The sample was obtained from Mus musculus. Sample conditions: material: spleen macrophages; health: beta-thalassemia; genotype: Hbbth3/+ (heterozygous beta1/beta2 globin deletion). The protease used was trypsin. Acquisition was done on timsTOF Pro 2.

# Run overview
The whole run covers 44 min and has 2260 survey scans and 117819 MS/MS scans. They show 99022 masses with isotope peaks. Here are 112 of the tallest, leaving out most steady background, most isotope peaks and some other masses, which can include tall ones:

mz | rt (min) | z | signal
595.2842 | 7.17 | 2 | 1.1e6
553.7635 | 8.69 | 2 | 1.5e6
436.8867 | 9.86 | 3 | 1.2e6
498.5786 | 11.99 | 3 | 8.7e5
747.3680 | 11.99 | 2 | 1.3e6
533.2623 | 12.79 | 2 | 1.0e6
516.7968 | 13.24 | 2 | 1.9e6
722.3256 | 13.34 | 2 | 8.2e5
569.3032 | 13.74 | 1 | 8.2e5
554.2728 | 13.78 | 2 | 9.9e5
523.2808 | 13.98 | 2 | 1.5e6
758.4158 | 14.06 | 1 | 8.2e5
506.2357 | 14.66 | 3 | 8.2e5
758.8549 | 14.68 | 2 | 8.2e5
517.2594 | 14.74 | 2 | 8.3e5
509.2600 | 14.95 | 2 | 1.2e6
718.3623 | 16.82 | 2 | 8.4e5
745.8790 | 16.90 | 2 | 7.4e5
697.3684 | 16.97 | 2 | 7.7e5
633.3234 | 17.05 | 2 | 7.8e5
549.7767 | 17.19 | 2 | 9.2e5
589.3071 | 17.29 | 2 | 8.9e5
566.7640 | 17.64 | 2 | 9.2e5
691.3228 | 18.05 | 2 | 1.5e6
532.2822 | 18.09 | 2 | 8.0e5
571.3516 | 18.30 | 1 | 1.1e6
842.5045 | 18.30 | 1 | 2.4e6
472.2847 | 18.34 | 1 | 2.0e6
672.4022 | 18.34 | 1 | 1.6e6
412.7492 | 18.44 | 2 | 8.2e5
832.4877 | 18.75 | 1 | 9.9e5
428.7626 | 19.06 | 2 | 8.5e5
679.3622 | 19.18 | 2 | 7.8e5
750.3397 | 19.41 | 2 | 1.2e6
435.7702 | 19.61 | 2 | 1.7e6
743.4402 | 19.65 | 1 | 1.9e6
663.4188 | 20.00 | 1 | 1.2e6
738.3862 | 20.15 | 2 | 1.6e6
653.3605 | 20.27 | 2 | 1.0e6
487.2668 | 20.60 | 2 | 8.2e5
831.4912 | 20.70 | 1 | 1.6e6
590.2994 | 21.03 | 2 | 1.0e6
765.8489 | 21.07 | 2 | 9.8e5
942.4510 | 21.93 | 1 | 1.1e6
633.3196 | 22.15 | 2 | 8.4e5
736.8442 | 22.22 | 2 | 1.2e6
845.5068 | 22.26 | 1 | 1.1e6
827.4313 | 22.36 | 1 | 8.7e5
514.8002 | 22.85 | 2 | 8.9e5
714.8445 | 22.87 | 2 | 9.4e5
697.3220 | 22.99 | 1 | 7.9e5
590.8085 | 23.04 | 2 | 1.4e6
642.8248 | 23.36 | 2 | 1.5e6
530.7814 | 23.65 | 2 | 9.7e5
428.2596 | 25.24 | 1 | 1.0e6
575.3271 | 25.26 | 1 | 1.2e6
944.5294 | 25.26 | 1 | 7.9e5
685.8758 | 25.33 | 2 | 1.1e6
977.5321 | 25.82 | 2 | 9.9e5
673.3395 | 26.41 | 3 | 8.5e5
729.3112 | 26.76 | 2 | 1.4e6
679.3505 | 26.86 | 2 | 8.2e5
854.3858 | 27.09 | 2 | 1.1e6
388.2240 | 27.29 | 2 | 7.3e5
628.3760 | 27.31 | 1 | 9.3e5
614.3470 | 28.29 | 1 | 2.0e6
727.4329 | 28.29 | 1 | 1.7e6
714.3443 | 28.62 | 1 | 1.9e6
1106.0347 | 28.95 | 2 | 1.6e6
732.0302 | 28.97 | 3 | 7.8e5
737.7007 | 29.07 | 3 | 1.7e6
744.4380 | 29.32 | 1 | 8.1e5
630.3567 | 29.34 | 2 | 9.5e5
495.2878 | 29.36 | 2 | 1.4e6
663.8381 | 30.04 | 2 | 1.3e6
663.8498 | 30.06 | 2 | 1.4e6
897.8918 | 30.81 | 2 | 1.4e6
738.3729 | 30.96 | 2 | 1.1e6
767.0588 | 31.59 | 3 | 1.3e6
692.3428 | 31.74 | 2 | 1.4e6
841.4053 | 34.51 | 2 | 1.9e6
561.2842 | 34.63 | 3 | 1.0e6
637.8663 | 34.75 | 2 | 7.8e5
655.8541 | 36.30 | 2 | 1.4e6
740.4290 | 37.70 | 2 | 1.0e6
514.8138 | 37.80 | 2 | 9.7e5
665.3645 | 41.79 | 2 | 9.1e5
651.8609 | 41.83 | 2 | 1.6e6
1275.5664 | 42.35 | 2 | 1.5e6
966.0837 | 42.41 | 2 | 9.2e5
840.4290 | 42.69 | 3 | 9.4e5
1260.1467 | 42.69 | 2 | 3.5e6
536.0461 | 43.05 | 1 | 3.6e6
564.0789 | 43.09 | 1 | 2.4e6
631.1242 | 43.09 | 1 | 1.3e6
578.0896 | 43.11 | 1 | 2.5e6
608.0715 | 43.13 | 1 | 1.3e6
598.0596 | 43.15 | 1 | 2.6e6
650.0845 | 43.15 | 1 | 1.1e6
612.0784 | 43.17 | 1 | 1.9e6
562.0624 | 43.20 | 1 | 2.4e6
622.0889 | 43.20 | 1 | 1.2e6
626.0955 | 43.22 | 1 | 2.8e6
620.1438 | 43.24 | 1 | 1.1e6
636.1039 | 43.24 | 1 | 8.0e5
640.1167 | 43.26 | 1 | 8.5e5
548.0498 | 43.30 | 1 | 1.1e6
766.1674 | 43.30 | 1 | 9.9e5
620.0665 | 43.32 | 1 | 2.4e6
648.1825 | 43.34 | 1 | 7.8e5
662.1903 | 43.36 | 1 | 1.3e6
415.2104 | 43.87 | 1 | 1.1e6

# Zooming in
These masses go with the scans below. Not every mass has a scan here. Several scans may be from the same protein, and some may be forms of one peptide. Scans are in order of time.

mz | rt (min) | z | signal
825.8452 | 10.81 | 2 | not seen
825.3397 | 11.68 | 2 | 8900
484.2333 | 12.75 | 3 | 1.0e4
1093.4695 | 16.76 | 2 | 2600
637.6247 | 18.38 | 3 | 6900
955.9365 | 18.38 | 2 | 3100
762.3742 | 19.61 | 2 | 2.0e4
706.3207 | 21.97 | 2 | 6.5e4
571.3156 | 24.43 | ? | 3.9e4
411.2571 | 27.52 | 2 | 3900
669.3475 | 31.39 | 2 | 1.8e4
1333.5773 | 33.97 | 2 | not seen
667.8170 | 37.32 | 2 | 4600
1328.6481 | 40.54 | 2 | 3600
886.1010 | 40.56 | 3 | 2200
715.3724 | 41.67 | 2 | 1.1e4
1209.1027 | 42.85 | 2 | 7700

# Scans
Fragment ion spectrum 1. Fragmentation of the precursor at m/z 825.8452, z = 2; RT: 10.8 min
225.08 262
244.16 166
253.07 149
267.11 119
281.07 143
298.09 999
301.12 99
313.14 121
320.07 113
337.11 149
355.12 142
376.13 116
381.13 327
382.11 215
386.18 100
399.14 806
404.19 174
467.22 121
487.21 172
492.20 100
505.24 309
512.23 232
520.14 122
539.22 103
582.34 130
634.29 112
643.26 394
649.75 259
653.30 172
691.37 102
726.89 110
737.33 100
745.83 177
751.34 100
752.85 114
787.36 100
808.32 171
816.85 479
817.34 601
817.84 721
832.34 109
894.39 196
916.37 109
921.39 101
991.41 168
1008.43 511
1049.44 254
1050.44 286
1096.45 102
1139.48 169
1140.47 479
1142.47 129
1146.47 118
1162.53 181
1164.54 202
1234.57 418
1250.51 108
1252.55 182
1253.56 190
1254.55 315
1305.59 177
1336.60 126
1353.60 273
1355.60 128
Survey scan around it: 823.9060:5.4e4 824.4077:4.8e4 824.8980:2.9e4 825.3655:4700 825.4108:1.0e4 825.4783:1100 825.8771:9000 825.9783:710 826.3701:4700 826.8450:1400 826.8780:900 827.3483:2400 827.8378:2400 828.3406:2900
What each peak is:
- y2, 244.16
- b2, 298.09
- b3-H2O, 381.13
- b3, 399.14
- y3, 404.19
- y4, 505.24
- b4, 512.23
- b5, 643.26
- y12-NH3^2, 737.33
- y12^2, 745.83
- prec-H2O^2, 816.85
- prec-NH3^2, 817.34
- prec-NH3^2 isotope, 817.84
- y7, 894.39
- y8-NH3, 991.41
- y8, 1008.43
- y9, 1139.48
- b9, 1146.47
- y10, 1252.55
- y10 isotope, 1253.56
- y11, 1353.60
Proposed peptide: C[Carbamidomethyl]HTIMNC[Carbamidomethyl]TQTC[Carbamidomethyl]PK
Certainty: 0.99

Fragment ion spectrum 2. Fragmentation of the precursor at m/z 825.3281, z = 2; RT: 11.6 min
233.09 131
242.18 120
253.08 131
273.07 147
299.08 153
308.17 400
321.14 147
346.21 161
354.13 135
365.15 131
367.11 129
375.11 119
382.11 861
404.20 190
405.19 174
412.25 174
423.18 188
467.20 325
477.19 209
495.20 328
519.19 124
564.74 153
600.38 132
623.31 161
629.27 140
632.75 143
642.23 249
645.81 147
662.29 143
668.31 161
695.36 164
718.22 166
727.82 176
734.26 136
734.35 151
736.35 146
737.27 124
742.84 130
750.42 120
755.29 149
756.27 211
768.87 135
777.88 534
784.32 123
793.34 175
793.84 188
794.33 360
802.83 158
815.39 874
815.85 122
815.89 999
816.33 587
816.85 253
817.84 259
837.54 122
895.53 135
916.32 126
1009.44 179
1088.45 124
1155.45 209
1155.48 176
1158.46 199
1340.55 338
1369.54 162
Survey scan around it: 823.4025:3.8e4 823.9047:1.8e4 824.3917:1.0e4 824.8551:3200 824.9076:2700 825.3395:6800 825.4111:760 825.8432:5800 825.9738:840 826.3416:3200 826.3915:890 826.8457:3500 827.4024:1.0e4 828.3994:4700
What each peak is:
- a2, 253.08
- a3, 354.13
- b3, 382.11
- y3, 404.20
- a4, 467.20
- b4-H2O, 477.19
- b4, 495.20
- b5, 642.23
- y6, 734.35
- b6, 756.27
- prec-H2O^2, 816.33
- b7, 916.32
- y9, 1155.45
Proposed peptide: C[Pyro-carbamidomethyl]HTIM[Oxidation]NC[Carbamidomethyl]TQTC[Carbamidomethyl]PK
Certainty: 0.45
Could also be: something else (prob. 0.55)

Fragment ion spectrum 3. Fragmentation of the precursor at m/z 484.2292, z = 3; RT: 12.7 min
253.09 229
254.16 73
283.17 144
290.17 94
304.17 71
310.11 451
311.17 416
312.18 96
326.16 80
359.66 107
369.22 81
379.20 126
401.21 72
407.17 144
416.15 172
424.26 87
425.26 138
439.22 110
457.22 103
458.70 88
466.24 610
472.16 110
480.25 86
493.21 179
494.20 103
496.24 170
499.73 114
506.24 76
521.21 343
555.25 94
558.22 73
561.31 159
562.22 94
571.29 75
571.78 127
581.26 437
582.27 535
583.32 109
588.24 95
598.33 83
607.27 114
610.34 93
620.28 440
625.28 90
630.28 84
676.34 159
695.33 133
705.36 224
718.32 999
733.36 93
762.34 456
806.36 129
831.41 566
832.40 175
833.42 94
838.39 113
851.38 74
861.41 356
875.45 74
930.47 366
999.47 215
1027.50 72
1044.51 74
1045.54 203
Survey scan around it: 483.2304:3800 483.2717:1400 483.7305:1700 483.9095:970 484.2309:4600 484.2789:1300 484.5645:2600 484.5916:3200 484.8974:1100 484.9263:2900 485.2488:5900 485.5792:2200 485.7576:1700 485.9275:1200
What each peak is:
- int HD, 253.09
- b3, 310.11
- int PNV, 311.17
- y5^2, 359.66
- b4, 407.17
- int HDY, 416.15
- y7-NH3^2, 457.22
- y3, 466.24
- a5, 493.21
- b5, 521.21
- int PNVLH, 561.31
- y9^2, 571.29
- y4, 581.26
- b6, 620.28
- y5, 718.32
- b7, 733.36
- y6, 831.41
- y7, 930.47
- y8-NH3, 1027.50
- y8, 1044.51
Proposed peptide: DGHPNVLHDYQR
Certainty: 0.99
Further peaks fit a co-eluting peptide: VLLQHVHEGYEK/3 at m/z 484.59, with y4 496.24, y5 625.28, y6 762.34, y7 861.41

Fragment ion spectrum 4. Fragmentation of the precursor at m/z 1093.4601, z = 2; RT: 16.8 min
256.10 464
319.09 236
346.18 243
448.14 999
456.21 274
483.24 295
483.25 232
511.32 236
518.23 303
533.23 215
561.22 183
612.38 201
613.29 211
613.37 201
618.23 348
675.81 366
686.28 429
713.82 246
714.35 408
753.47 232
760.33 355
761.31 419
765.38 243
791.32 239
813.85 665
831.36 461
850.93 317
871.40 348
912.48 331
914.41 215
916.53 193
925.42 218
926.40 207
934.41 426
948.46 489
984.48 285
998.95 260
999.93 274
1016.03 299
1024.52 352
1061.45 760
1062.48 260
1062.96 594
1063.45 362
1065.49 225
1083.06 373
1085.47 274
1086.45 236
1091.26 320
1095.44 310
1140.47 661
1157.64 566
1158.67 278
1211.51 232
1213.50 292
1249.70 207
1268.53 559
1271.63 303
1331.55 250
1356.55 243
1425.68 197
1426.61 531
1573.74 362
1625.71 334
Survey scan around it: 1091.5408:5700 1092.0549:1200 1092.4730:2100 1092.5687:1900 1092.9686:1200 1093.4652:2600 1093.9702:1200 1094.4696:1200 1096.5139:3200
What each peak is:
- b2, 319.09
- y4, 346.18
- b3, 448.14
- y5, 483.25
- y13-H2O^2, 533.23
- b4, 561.22
- b5, 618.23
- y18^2, 713.82
- b7, 760.33
- b8, 831.36
- y23-H2O^2, 925.42
- y23^2, 934.41
- y24^2, 998.95
- b12-H2O, 1085.47
- y14, 1140.47
- y15, 1211.51
- y16, 1268.53
- b16, 1331.55
- y18, 1426.61
- y21, 1625.71
Proposed peptide: [Acetyl]-M[Oxidation]EELGAAASGAGGGGGGGEEHGGGR
Certainty: 0.99

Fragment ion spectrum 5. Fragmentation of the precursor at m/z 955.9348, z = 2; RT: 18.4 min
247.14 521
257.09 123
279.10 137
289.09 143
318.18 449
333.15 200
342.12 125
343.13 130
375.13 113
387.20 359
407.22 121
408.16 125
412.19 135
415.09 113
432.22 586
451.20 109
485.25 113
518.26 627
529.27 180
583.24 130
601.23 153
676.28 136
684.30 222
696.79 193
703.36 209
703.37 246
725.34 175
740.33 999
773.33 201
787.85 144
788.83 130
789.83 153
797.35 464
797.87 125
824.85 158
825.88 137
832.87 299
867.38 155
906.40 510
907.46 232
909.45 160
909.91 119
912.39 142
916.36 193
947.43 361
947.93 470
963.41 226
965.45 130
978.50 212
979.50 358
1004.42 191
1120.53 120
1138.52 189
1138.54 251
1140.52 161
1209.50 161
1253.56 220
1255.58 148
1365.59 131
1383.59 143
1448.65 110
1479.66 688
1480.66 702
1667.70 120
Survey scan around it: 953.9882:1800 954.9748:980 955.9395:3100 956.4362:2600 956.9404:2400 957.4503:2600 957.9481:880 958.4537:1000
What each peak is:
- b2, 247.14
- b3, 318.18
- int FAN, 333.15
- int ANPE, 412.19
- b4, 432.22
- y5, 518.26
- b5, 529.27
- y7, 703.37
- y14^2, 740.33
- y15-NH3^2, 788.83
- y15^2, 797.35
- y16^2, 832.87
- y17^2, 906.40
- y9, 907.46
- b8-NH3, 916.36
- prec-NH3^2, 947.43
- prec-NH3^2 isotope, 947.93
- y10, 978.50
- b9, 1004.42
- y11-H2O, 1120.53
- y11, 1138.54
- y12, 1253.56
- y13-NH3, 1365.59
- y14, 1479.66
- y14 isotope, 1480.66
Proposed peptide: VFANPEDC[Carbamidomethyl]AGFGKGENAK
Certainty: 0.99

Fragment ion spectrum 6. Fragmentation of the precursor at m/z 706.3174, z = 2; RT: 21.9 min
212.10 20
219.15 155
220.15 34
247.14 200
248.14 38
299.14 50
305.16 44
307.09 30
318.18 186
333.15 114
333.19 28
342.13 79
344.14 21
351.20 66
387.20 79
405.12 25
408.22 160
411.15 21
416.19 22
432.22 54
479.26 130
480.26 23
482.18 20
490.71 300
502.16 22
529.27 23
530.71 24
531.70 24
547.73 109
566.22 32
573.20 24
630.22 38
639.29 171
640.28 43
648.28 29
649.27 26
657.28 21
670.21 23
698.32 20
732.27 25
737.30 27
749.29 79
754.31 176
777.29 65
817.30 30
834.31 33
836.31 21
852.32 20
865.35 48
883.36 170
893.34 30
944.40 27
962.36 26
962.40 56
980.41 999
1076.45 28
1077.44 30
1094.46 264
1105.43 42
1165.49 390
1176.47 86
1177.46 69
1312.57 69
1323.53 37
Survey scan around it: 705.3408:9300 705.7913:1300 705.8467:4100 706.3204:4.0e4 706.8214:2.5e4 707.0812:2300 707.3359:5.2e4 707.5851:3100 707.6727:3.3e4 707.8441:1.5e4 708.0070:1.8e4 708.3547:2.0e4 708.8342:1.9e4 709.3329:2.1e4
Compared with scan 5, this peptide measures about 499.23 Da lighter. Shared peaks include scan 5's b2, b3, b4 and b5. Moved by the same mass: that scan's y9 to 408.22 (y4 here), y10 to 479.26 (y5 here), y11 to 639.29 (y6 here), y12 to 754.31 (y7 here), y14 to 980.41 (y9 here).
What each peak is:
- int NP, 212.10
- a2, 219.15
- b2, 247.14
- b3, 318.18
- int FAN, 333.15
- int PED, 342.13
- y3, 351.20
- y4, 408.22
- b4, 432.22
- y5, 479.26
- y9^2, 490.71
- int PEDC[Carbamidomethyl], 502.16
- b5, 529.27
- y10^2, 547.73
- int PEDC[Carbamidomethyl]A, 573.20
- int PEDC[Carbamidomethyl]AG, 630.22
- y6, 639.29
- y12-NH3^2, 648.28
- y7-NH3, 737.30
- y7, 754.31
- y8-H2O, 865.35
- y8, 883.36
- y9-H2O, 962.40
- y9, 980.41
- y10-H2O, 1076.45
- y10-NH3, 1077.44
- y10, 1094.46
- y11, 1165.49
- y12, 1312.57
Proposed peptide: VFANPEDC[Carbamidomethyl]AGFGK
Certainty: 0.99

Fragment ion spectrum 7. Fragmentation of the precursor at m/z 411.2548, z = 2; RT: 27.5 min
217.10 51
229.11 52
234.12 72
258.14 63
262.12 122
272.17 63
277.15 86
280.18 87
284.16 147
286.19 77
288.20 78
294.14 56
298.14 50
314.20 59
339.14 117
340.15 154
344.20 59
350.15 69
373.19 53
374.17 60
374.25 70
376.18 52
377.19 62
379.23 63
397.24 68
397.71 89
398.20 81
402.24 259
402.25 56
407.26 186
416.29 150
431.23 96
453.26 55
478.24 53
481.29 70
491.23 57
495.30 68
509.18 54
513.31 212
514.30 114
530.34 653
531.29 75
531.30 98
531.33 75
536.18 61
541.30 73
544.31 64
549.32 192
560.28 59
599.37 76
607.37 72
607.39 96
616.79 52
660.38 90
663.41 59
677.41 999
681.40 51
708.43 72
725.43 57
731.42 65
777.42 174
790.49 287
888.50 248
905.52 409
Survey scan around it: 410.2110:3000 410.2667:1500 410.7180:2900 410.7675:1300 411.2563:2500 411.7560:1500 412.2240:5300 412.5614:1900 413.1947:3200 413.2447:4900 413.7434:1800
What each peak is:
- y2-NH3, 277.15
- b3-H2O, 284.16
- prec-H2O^2, 402.25
- y3, 407.26
- y5, 607.39
- y6, 708.43
Proposed peptide: LTSILFK
Certainty: 0.55
Could also be: something else (prob. 0.45)

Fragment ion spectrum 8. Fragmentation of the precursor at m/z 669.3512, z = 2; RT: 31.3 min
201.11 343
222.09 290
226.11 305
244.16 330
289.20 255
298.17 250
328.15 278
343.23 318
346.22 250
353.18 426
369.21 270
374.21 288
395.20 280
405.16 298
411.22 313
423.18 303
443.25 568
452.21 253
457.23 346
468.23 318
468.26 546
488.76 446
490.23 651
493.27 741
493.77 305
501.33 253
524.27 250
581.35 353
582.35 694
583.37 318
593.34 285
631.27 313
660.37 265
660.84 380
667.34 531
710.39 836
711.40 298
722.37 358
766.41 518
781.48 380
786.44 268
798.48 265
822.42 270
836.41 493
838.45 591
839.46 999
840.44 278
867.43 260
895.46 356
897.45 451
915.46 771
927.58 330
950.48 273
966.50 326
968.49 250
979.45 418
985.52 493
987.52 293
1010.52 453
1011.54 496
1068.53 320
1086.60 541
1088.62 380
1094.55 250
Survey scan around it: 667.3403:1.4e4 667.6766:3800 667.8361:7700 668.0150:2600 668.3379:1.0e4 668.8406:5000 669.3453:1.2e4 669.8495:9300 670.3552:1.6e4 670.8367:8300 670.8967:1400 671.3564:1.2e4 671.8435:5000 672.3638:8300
What each peak is:
- b2-H2O, 222.09
- b3, 353.18
- y7-NH3^2, 411.22
- y4, 468.26
- y8^2, 493.27
- y5, 581.35
- prec-NH3^2, 660.84
- y6, 710.39
- y7, 838.45
- y8-NH3, 968.49
- y8, 985.52
Proposed peptide: [Gln->pyro-Glu]-QQLFQELHGVR
Certainty: 0.99

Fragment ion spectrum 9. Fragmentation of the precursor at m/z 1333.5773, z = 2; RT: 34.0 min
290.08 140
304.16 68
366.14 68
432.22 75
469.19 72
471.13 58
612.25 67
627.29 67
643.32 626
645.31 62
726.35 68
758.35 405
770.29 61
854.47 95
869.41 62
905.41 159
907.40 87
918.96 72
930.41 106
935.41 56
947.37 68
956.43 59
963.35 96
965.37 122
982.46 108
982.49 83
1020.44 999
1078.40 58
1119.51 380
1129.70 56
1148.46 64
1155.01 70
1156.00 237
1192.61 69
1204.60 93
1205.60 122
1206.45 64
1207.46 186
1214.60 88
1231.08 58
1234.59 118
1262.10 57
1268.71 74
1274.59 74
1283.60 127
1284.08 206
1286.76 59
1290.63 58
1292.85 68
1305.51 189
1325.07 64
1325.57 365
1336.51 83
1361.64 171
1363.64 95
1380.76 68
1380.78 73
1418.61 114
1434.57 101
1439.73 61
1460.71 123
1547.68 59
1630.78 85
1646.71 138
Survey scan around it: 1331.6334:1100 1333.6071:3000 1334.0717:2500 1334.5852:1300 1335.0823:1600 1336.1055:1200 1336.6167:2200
What each peak is:
- y2, 304.16
- y3, 432.22
- b4-H2O, 469.19
- y5, 643.32
- y6, 758.35
- y7, 905.41
- b8, 963.35
- y16^2, 982.46
- y8, 1020.44
- b9, 1078.40
- y9, 1119.51
- y19^2, 1155.01
- b10, 1206.45
- y10-H2O, 1214.60
- b11, 1305.51
- prec-NH3^2, 1325.07
- y11, 1361.64
- b12, 1434.57
- y12, 1460.71
- b14, 1646.71
Proposed peptide: EVEETDEMDQVELVDFDPNQER
Certainty: 0.99

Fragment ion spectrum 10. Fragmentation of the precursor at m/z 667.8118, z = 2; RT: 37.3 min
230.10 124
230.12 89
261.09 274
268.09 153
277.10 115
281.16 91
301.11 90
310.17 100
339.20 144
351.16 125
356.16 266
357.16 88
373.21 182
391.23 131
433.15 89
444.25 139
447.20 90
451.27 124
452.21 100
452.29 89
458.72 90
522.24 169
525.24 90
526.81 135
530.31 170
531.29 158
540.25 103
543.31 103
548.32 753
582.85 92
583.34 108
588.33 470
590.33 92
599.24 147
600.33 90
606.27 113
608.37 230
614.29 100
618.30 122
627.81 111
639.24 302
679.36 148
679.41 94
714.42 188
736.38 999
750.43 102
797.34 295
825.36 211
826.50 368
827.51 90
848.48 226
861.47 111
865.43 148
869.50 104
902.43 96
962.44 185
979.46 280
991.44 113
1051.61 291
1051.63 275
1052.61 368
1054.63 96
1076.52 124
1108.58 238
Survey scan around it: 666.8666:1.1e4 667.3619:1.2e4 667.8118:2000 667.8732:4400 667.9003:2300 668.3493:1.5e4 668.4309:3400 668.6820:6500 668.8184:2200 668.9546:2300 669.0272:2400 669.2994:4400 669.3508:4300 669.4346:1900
What each peak is:
- b3, 356.16
- y3, 451.27
- y4-H2O, 530.31
- y4-NH3, 531.29
- y4, 548.32
- b5, 599.24
- b6-NH3, 639.24
- y5, 679.36
- y6, 736.38
- y7, 865.43
- y8-NH3, 962.44
- y8, 979.46
Proposed peptide: C[Pyro-carbamidomethyl]VLNEGMPIYR
Certainty: 0.70
Could also be: something else (prob. 0.30)

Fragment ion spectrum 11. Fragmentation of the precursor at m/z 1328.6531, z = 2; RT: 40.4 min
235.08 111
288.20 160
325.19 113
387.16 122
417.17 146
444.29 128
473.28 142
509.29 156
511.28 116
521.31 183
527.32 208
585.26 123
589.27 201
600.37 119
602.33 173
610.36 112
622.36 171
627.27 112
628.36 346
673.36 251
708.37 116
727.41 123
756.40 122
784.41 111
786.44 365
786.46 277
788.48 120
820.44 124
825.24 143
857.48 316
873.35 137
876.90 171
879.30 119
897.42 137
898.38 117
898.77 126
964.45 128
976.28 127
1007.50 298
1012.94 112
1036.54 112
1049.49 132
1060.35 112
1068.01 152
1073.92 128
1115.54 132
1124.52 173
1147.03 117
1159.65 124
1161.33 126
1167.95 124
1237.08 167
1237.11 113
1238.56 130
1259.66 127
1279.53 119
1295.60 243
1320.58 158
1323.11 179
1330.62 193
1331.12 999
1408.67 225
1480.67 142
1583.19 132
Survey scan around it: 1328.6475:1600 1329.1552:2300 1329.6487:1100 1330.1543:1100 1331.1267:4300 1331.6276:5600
What each peak is:
- y2, 288.20
- y4, 473.28
- b6, 527.32
- a7, 600.37
- y5, 602.33
- b7-H2O, 610.36
- b7, 628.36
- y6, 673.36
- y7, 786.44
- y8, 857.48
- b10, 1007.50
Proposed peptide: ALGVSVTDYTFEDC[Carbamidomethyl]QLALAEGQLR
Certainty: 0.90

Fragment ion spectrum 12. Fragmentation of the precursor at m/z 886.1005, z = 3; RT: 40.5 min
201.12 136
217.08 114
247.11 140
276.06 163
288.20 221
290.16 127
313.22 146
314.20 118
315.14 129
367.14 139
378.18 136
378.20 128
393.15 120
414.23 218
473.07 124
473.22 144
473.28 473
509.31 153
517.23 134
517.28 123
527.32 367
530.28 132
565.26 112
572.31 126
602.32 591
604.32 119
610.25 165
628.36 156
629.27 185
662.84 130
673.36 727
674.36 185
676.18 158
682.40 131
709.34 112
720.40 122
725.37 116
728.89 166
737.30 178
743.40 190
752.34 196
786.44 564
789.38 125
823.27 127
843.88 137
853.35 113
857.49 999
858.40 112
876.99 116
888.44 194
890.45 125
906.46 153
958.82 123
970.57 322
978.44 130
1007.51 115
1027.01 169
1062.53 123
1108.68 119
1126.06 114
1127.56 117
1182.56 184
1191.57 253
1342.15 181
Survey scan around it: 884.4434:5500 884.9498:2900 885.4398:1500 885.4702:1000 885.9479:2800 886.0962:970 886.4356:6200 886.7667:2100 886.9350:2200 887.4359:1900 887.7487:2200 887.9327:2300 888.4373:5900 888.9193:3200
The same neutral mass as scan 11, at another charge and at about the same time. Shared peaks include scan 11's b7, b10, y2, y4, y5, y6, y7 and y8.
What each peak is:
- int VT, 201.12
- int TD, 217.08
- int DC[Carbamidomethyl], 276.06
- y2, 288.20
- int C[Carbamidomethyl]QLA, 473.22
- y4, 473.28
- b6-H2O, 509.31
- b6, 527.32
- y5, 602.32
- b7, 628.36
- y6, 673.36
- b8-H2O, 725.37
- b8, 743.40
- y7, 786.44
- y8, 857.49
- b9-H2O, 888.44
- b9, 906.46
- y9, 970.57
- b10, 1007.51
Proposed peptide: ALGVSVTDYTFEDC[Carbamidomethyl]QLALAEGQLR
Certainty: 0.99

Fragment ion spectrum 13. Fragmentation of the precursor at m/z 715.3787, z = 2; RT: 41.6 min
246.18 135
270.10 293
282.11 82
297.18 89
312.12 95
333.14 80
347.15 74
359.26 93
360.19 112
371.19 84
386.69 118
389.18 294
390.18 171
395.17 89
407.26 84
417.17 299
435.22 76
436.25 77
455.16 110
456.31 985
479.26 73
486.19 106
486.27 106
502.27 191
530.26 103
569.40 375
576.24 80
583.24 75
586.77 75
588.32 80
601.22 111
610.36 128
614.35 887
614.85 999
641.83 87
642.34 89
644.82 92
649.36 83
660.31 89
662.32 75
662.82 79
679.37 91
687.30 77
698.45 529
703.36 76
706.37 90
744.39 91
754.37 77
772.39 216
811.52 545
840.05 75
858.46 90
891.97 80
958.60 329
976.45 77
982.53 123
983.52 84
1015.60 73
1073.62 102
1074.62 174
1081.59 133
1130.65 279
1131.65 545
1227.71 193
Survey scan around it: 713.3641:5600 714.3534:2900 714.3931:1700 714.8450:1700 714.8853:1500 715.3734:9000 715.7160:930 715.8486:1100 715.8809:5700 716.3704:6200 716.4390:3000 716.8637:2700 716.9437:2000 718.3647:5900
What each peak is:
- y2, 246.18
- int PGD, 270.10
- b3-H2O, 282.11
- y3, 359.26
- y4, 456.31
- int PGDFL, 530.26
- y5, 569.40
- b6-H2O, 601.22
- y11^2, 614.35
- y11^2 isotope, 614.85
- y12-NH3^2, 649.36
- y6, 698.45
- prec-H2O^2, 706.37
- y7, 811.52
- y8, 958.60
- y9, 1073.62
- y10, 1130.65
- y11, 1227.71
Proposed peptide: DSPGDFLELPIVK
Certainty: 0.99

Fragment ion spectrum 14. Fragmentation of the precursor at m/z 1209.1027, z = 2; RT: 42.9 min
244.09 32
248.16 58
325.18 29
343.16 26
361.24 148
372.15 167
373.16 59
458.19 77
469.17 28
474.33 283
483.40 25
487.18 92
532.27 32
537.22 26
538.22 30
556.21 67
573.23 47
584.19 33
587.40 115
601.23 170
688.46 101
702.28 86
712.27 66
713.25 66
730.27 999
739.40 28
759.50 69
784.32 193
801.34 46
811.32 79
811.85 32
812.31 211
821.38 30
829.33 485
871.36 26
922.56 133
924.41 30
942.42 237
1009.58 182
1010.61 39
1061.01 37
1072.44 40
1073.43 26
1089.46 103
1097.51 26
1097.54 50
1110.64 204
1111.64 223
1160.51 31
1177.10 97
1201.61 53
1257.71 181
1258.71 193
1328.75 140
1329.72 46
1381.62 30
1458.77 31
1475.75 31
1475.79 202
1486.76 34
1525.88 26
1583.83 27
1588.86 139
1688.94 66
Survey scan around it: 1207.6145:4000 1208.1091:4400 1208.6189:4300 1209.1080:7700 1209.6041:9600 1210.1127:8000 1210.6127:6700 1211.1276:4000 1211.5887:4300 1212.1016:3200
What each peak is:
- int NE, 244.09
- y2, 248.16
- y3, 361.24
- b3, 372.15
- int DNEV, 458.19
- b4-H2O, 469.17
- y4, 474.33
- b4, 487.18
- y5, 587.40
- b5, 601.23
- y6, 688.46
- a6, 702.28
- b6-H2O, 712.27
- b6-NH3, 713.25
- b6, 730.27
- y7, 759.50
- a7, 801.34
- b7-H2O, 811.32
- b7-NH3, 812.31
- b7, 829.33
- y8, 922.56
- b8-H2O, 924.41
- b8, 942.42
- y9, 1009.58
- b9-NH3, 1072.44
- b9, 1089.46
- y10, 1110.64
- y10 isotope, 1111.64
- b10, 1160.51
- prec-CH4SO^2, 1177.10
- y11, 1257.71
- y11 isotope, 1258.71
- y12, 1328.75
- y13-NH3, 1458.77
- y13, 1475.79
- y14, 1588.86
Proposed peptide: [Gln->pyro-Glu]-QLM[Oxidation]DNEVLM[Oxidation]AFTSYATIILTK
Certainty: 0.99

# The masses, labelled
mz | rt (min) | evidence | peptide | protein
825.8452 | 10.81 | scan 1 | C[Carbamidomethyl]HTIMNC[Carbamidomethyl]TQTC[Carbamidomethyl]PK | Sdhb
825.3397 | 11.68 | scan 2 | C[Pyro-carbamidomethyl]HTIM[Oxidation]NC[Carbamidomethyl]TQTC[Carbamidomethyl]PK (only a guess) | Sdhb, if the peptide is right
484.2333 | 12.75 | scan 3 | DGHPNVLHDYQR | Hip1r
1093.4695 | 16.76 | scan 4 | [Acetyl]-M[Oxidation]EELGAAASGAGGGGGGGEEHGGGR | Diaph2
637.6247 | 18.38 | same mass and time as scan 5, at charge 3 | VFANPEDC[Carbamidomethyl]AGFGKGENAK | Mgst1
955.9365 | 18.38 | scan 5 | VFANPEDC[Carbamidomethyl]AGFGKGENAK | Mgst1
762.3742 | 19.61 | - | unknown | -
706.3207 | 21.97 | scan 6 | VFANPEDC[Carbamidomethyl]AGFGK | Mgst1
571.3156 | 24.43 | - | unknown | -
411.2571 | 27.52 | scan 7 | LTSILFK (uncertain) | Diaph2, if the peptide is right
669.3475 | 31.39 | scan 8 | [Gln->pyro-Glu]-QQLFQELHGVR | Ric8a
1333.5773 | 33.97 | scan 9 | EVEETDEMDQVELVDFDPNQER | Dnaja1
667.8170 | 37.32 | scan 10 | C[Pyro-carbamidomethyl]VLNEGMPIYR (uncertain) | Dnaja1, if the peptide is right
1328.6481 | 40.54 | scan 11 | ALGVSVTDYTFEDC[Carbamidomethyl]QLALAEGQLR | Lpcat1
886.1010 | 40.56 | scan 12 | ALGVSVTDYTFEDC[Carbamidomethyl]QLALAEGQLR | Lpcat1
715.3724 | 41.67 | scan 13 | DSPGDFLELPIVK | Nup98
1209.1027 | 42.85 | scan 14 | [Gln->pyro-Glu]-QLM[Oxidation]DNEVLM[Oxidation]AFTSYATIILTK | Mgst1

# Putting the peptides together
- Scans 5, 6 and 14: 3 peptides of Microsomal glutathione S-transferase 1 (Mgst1, Q91VS7). These scans cover residues 6-26 and 43-60 of its 155 residues.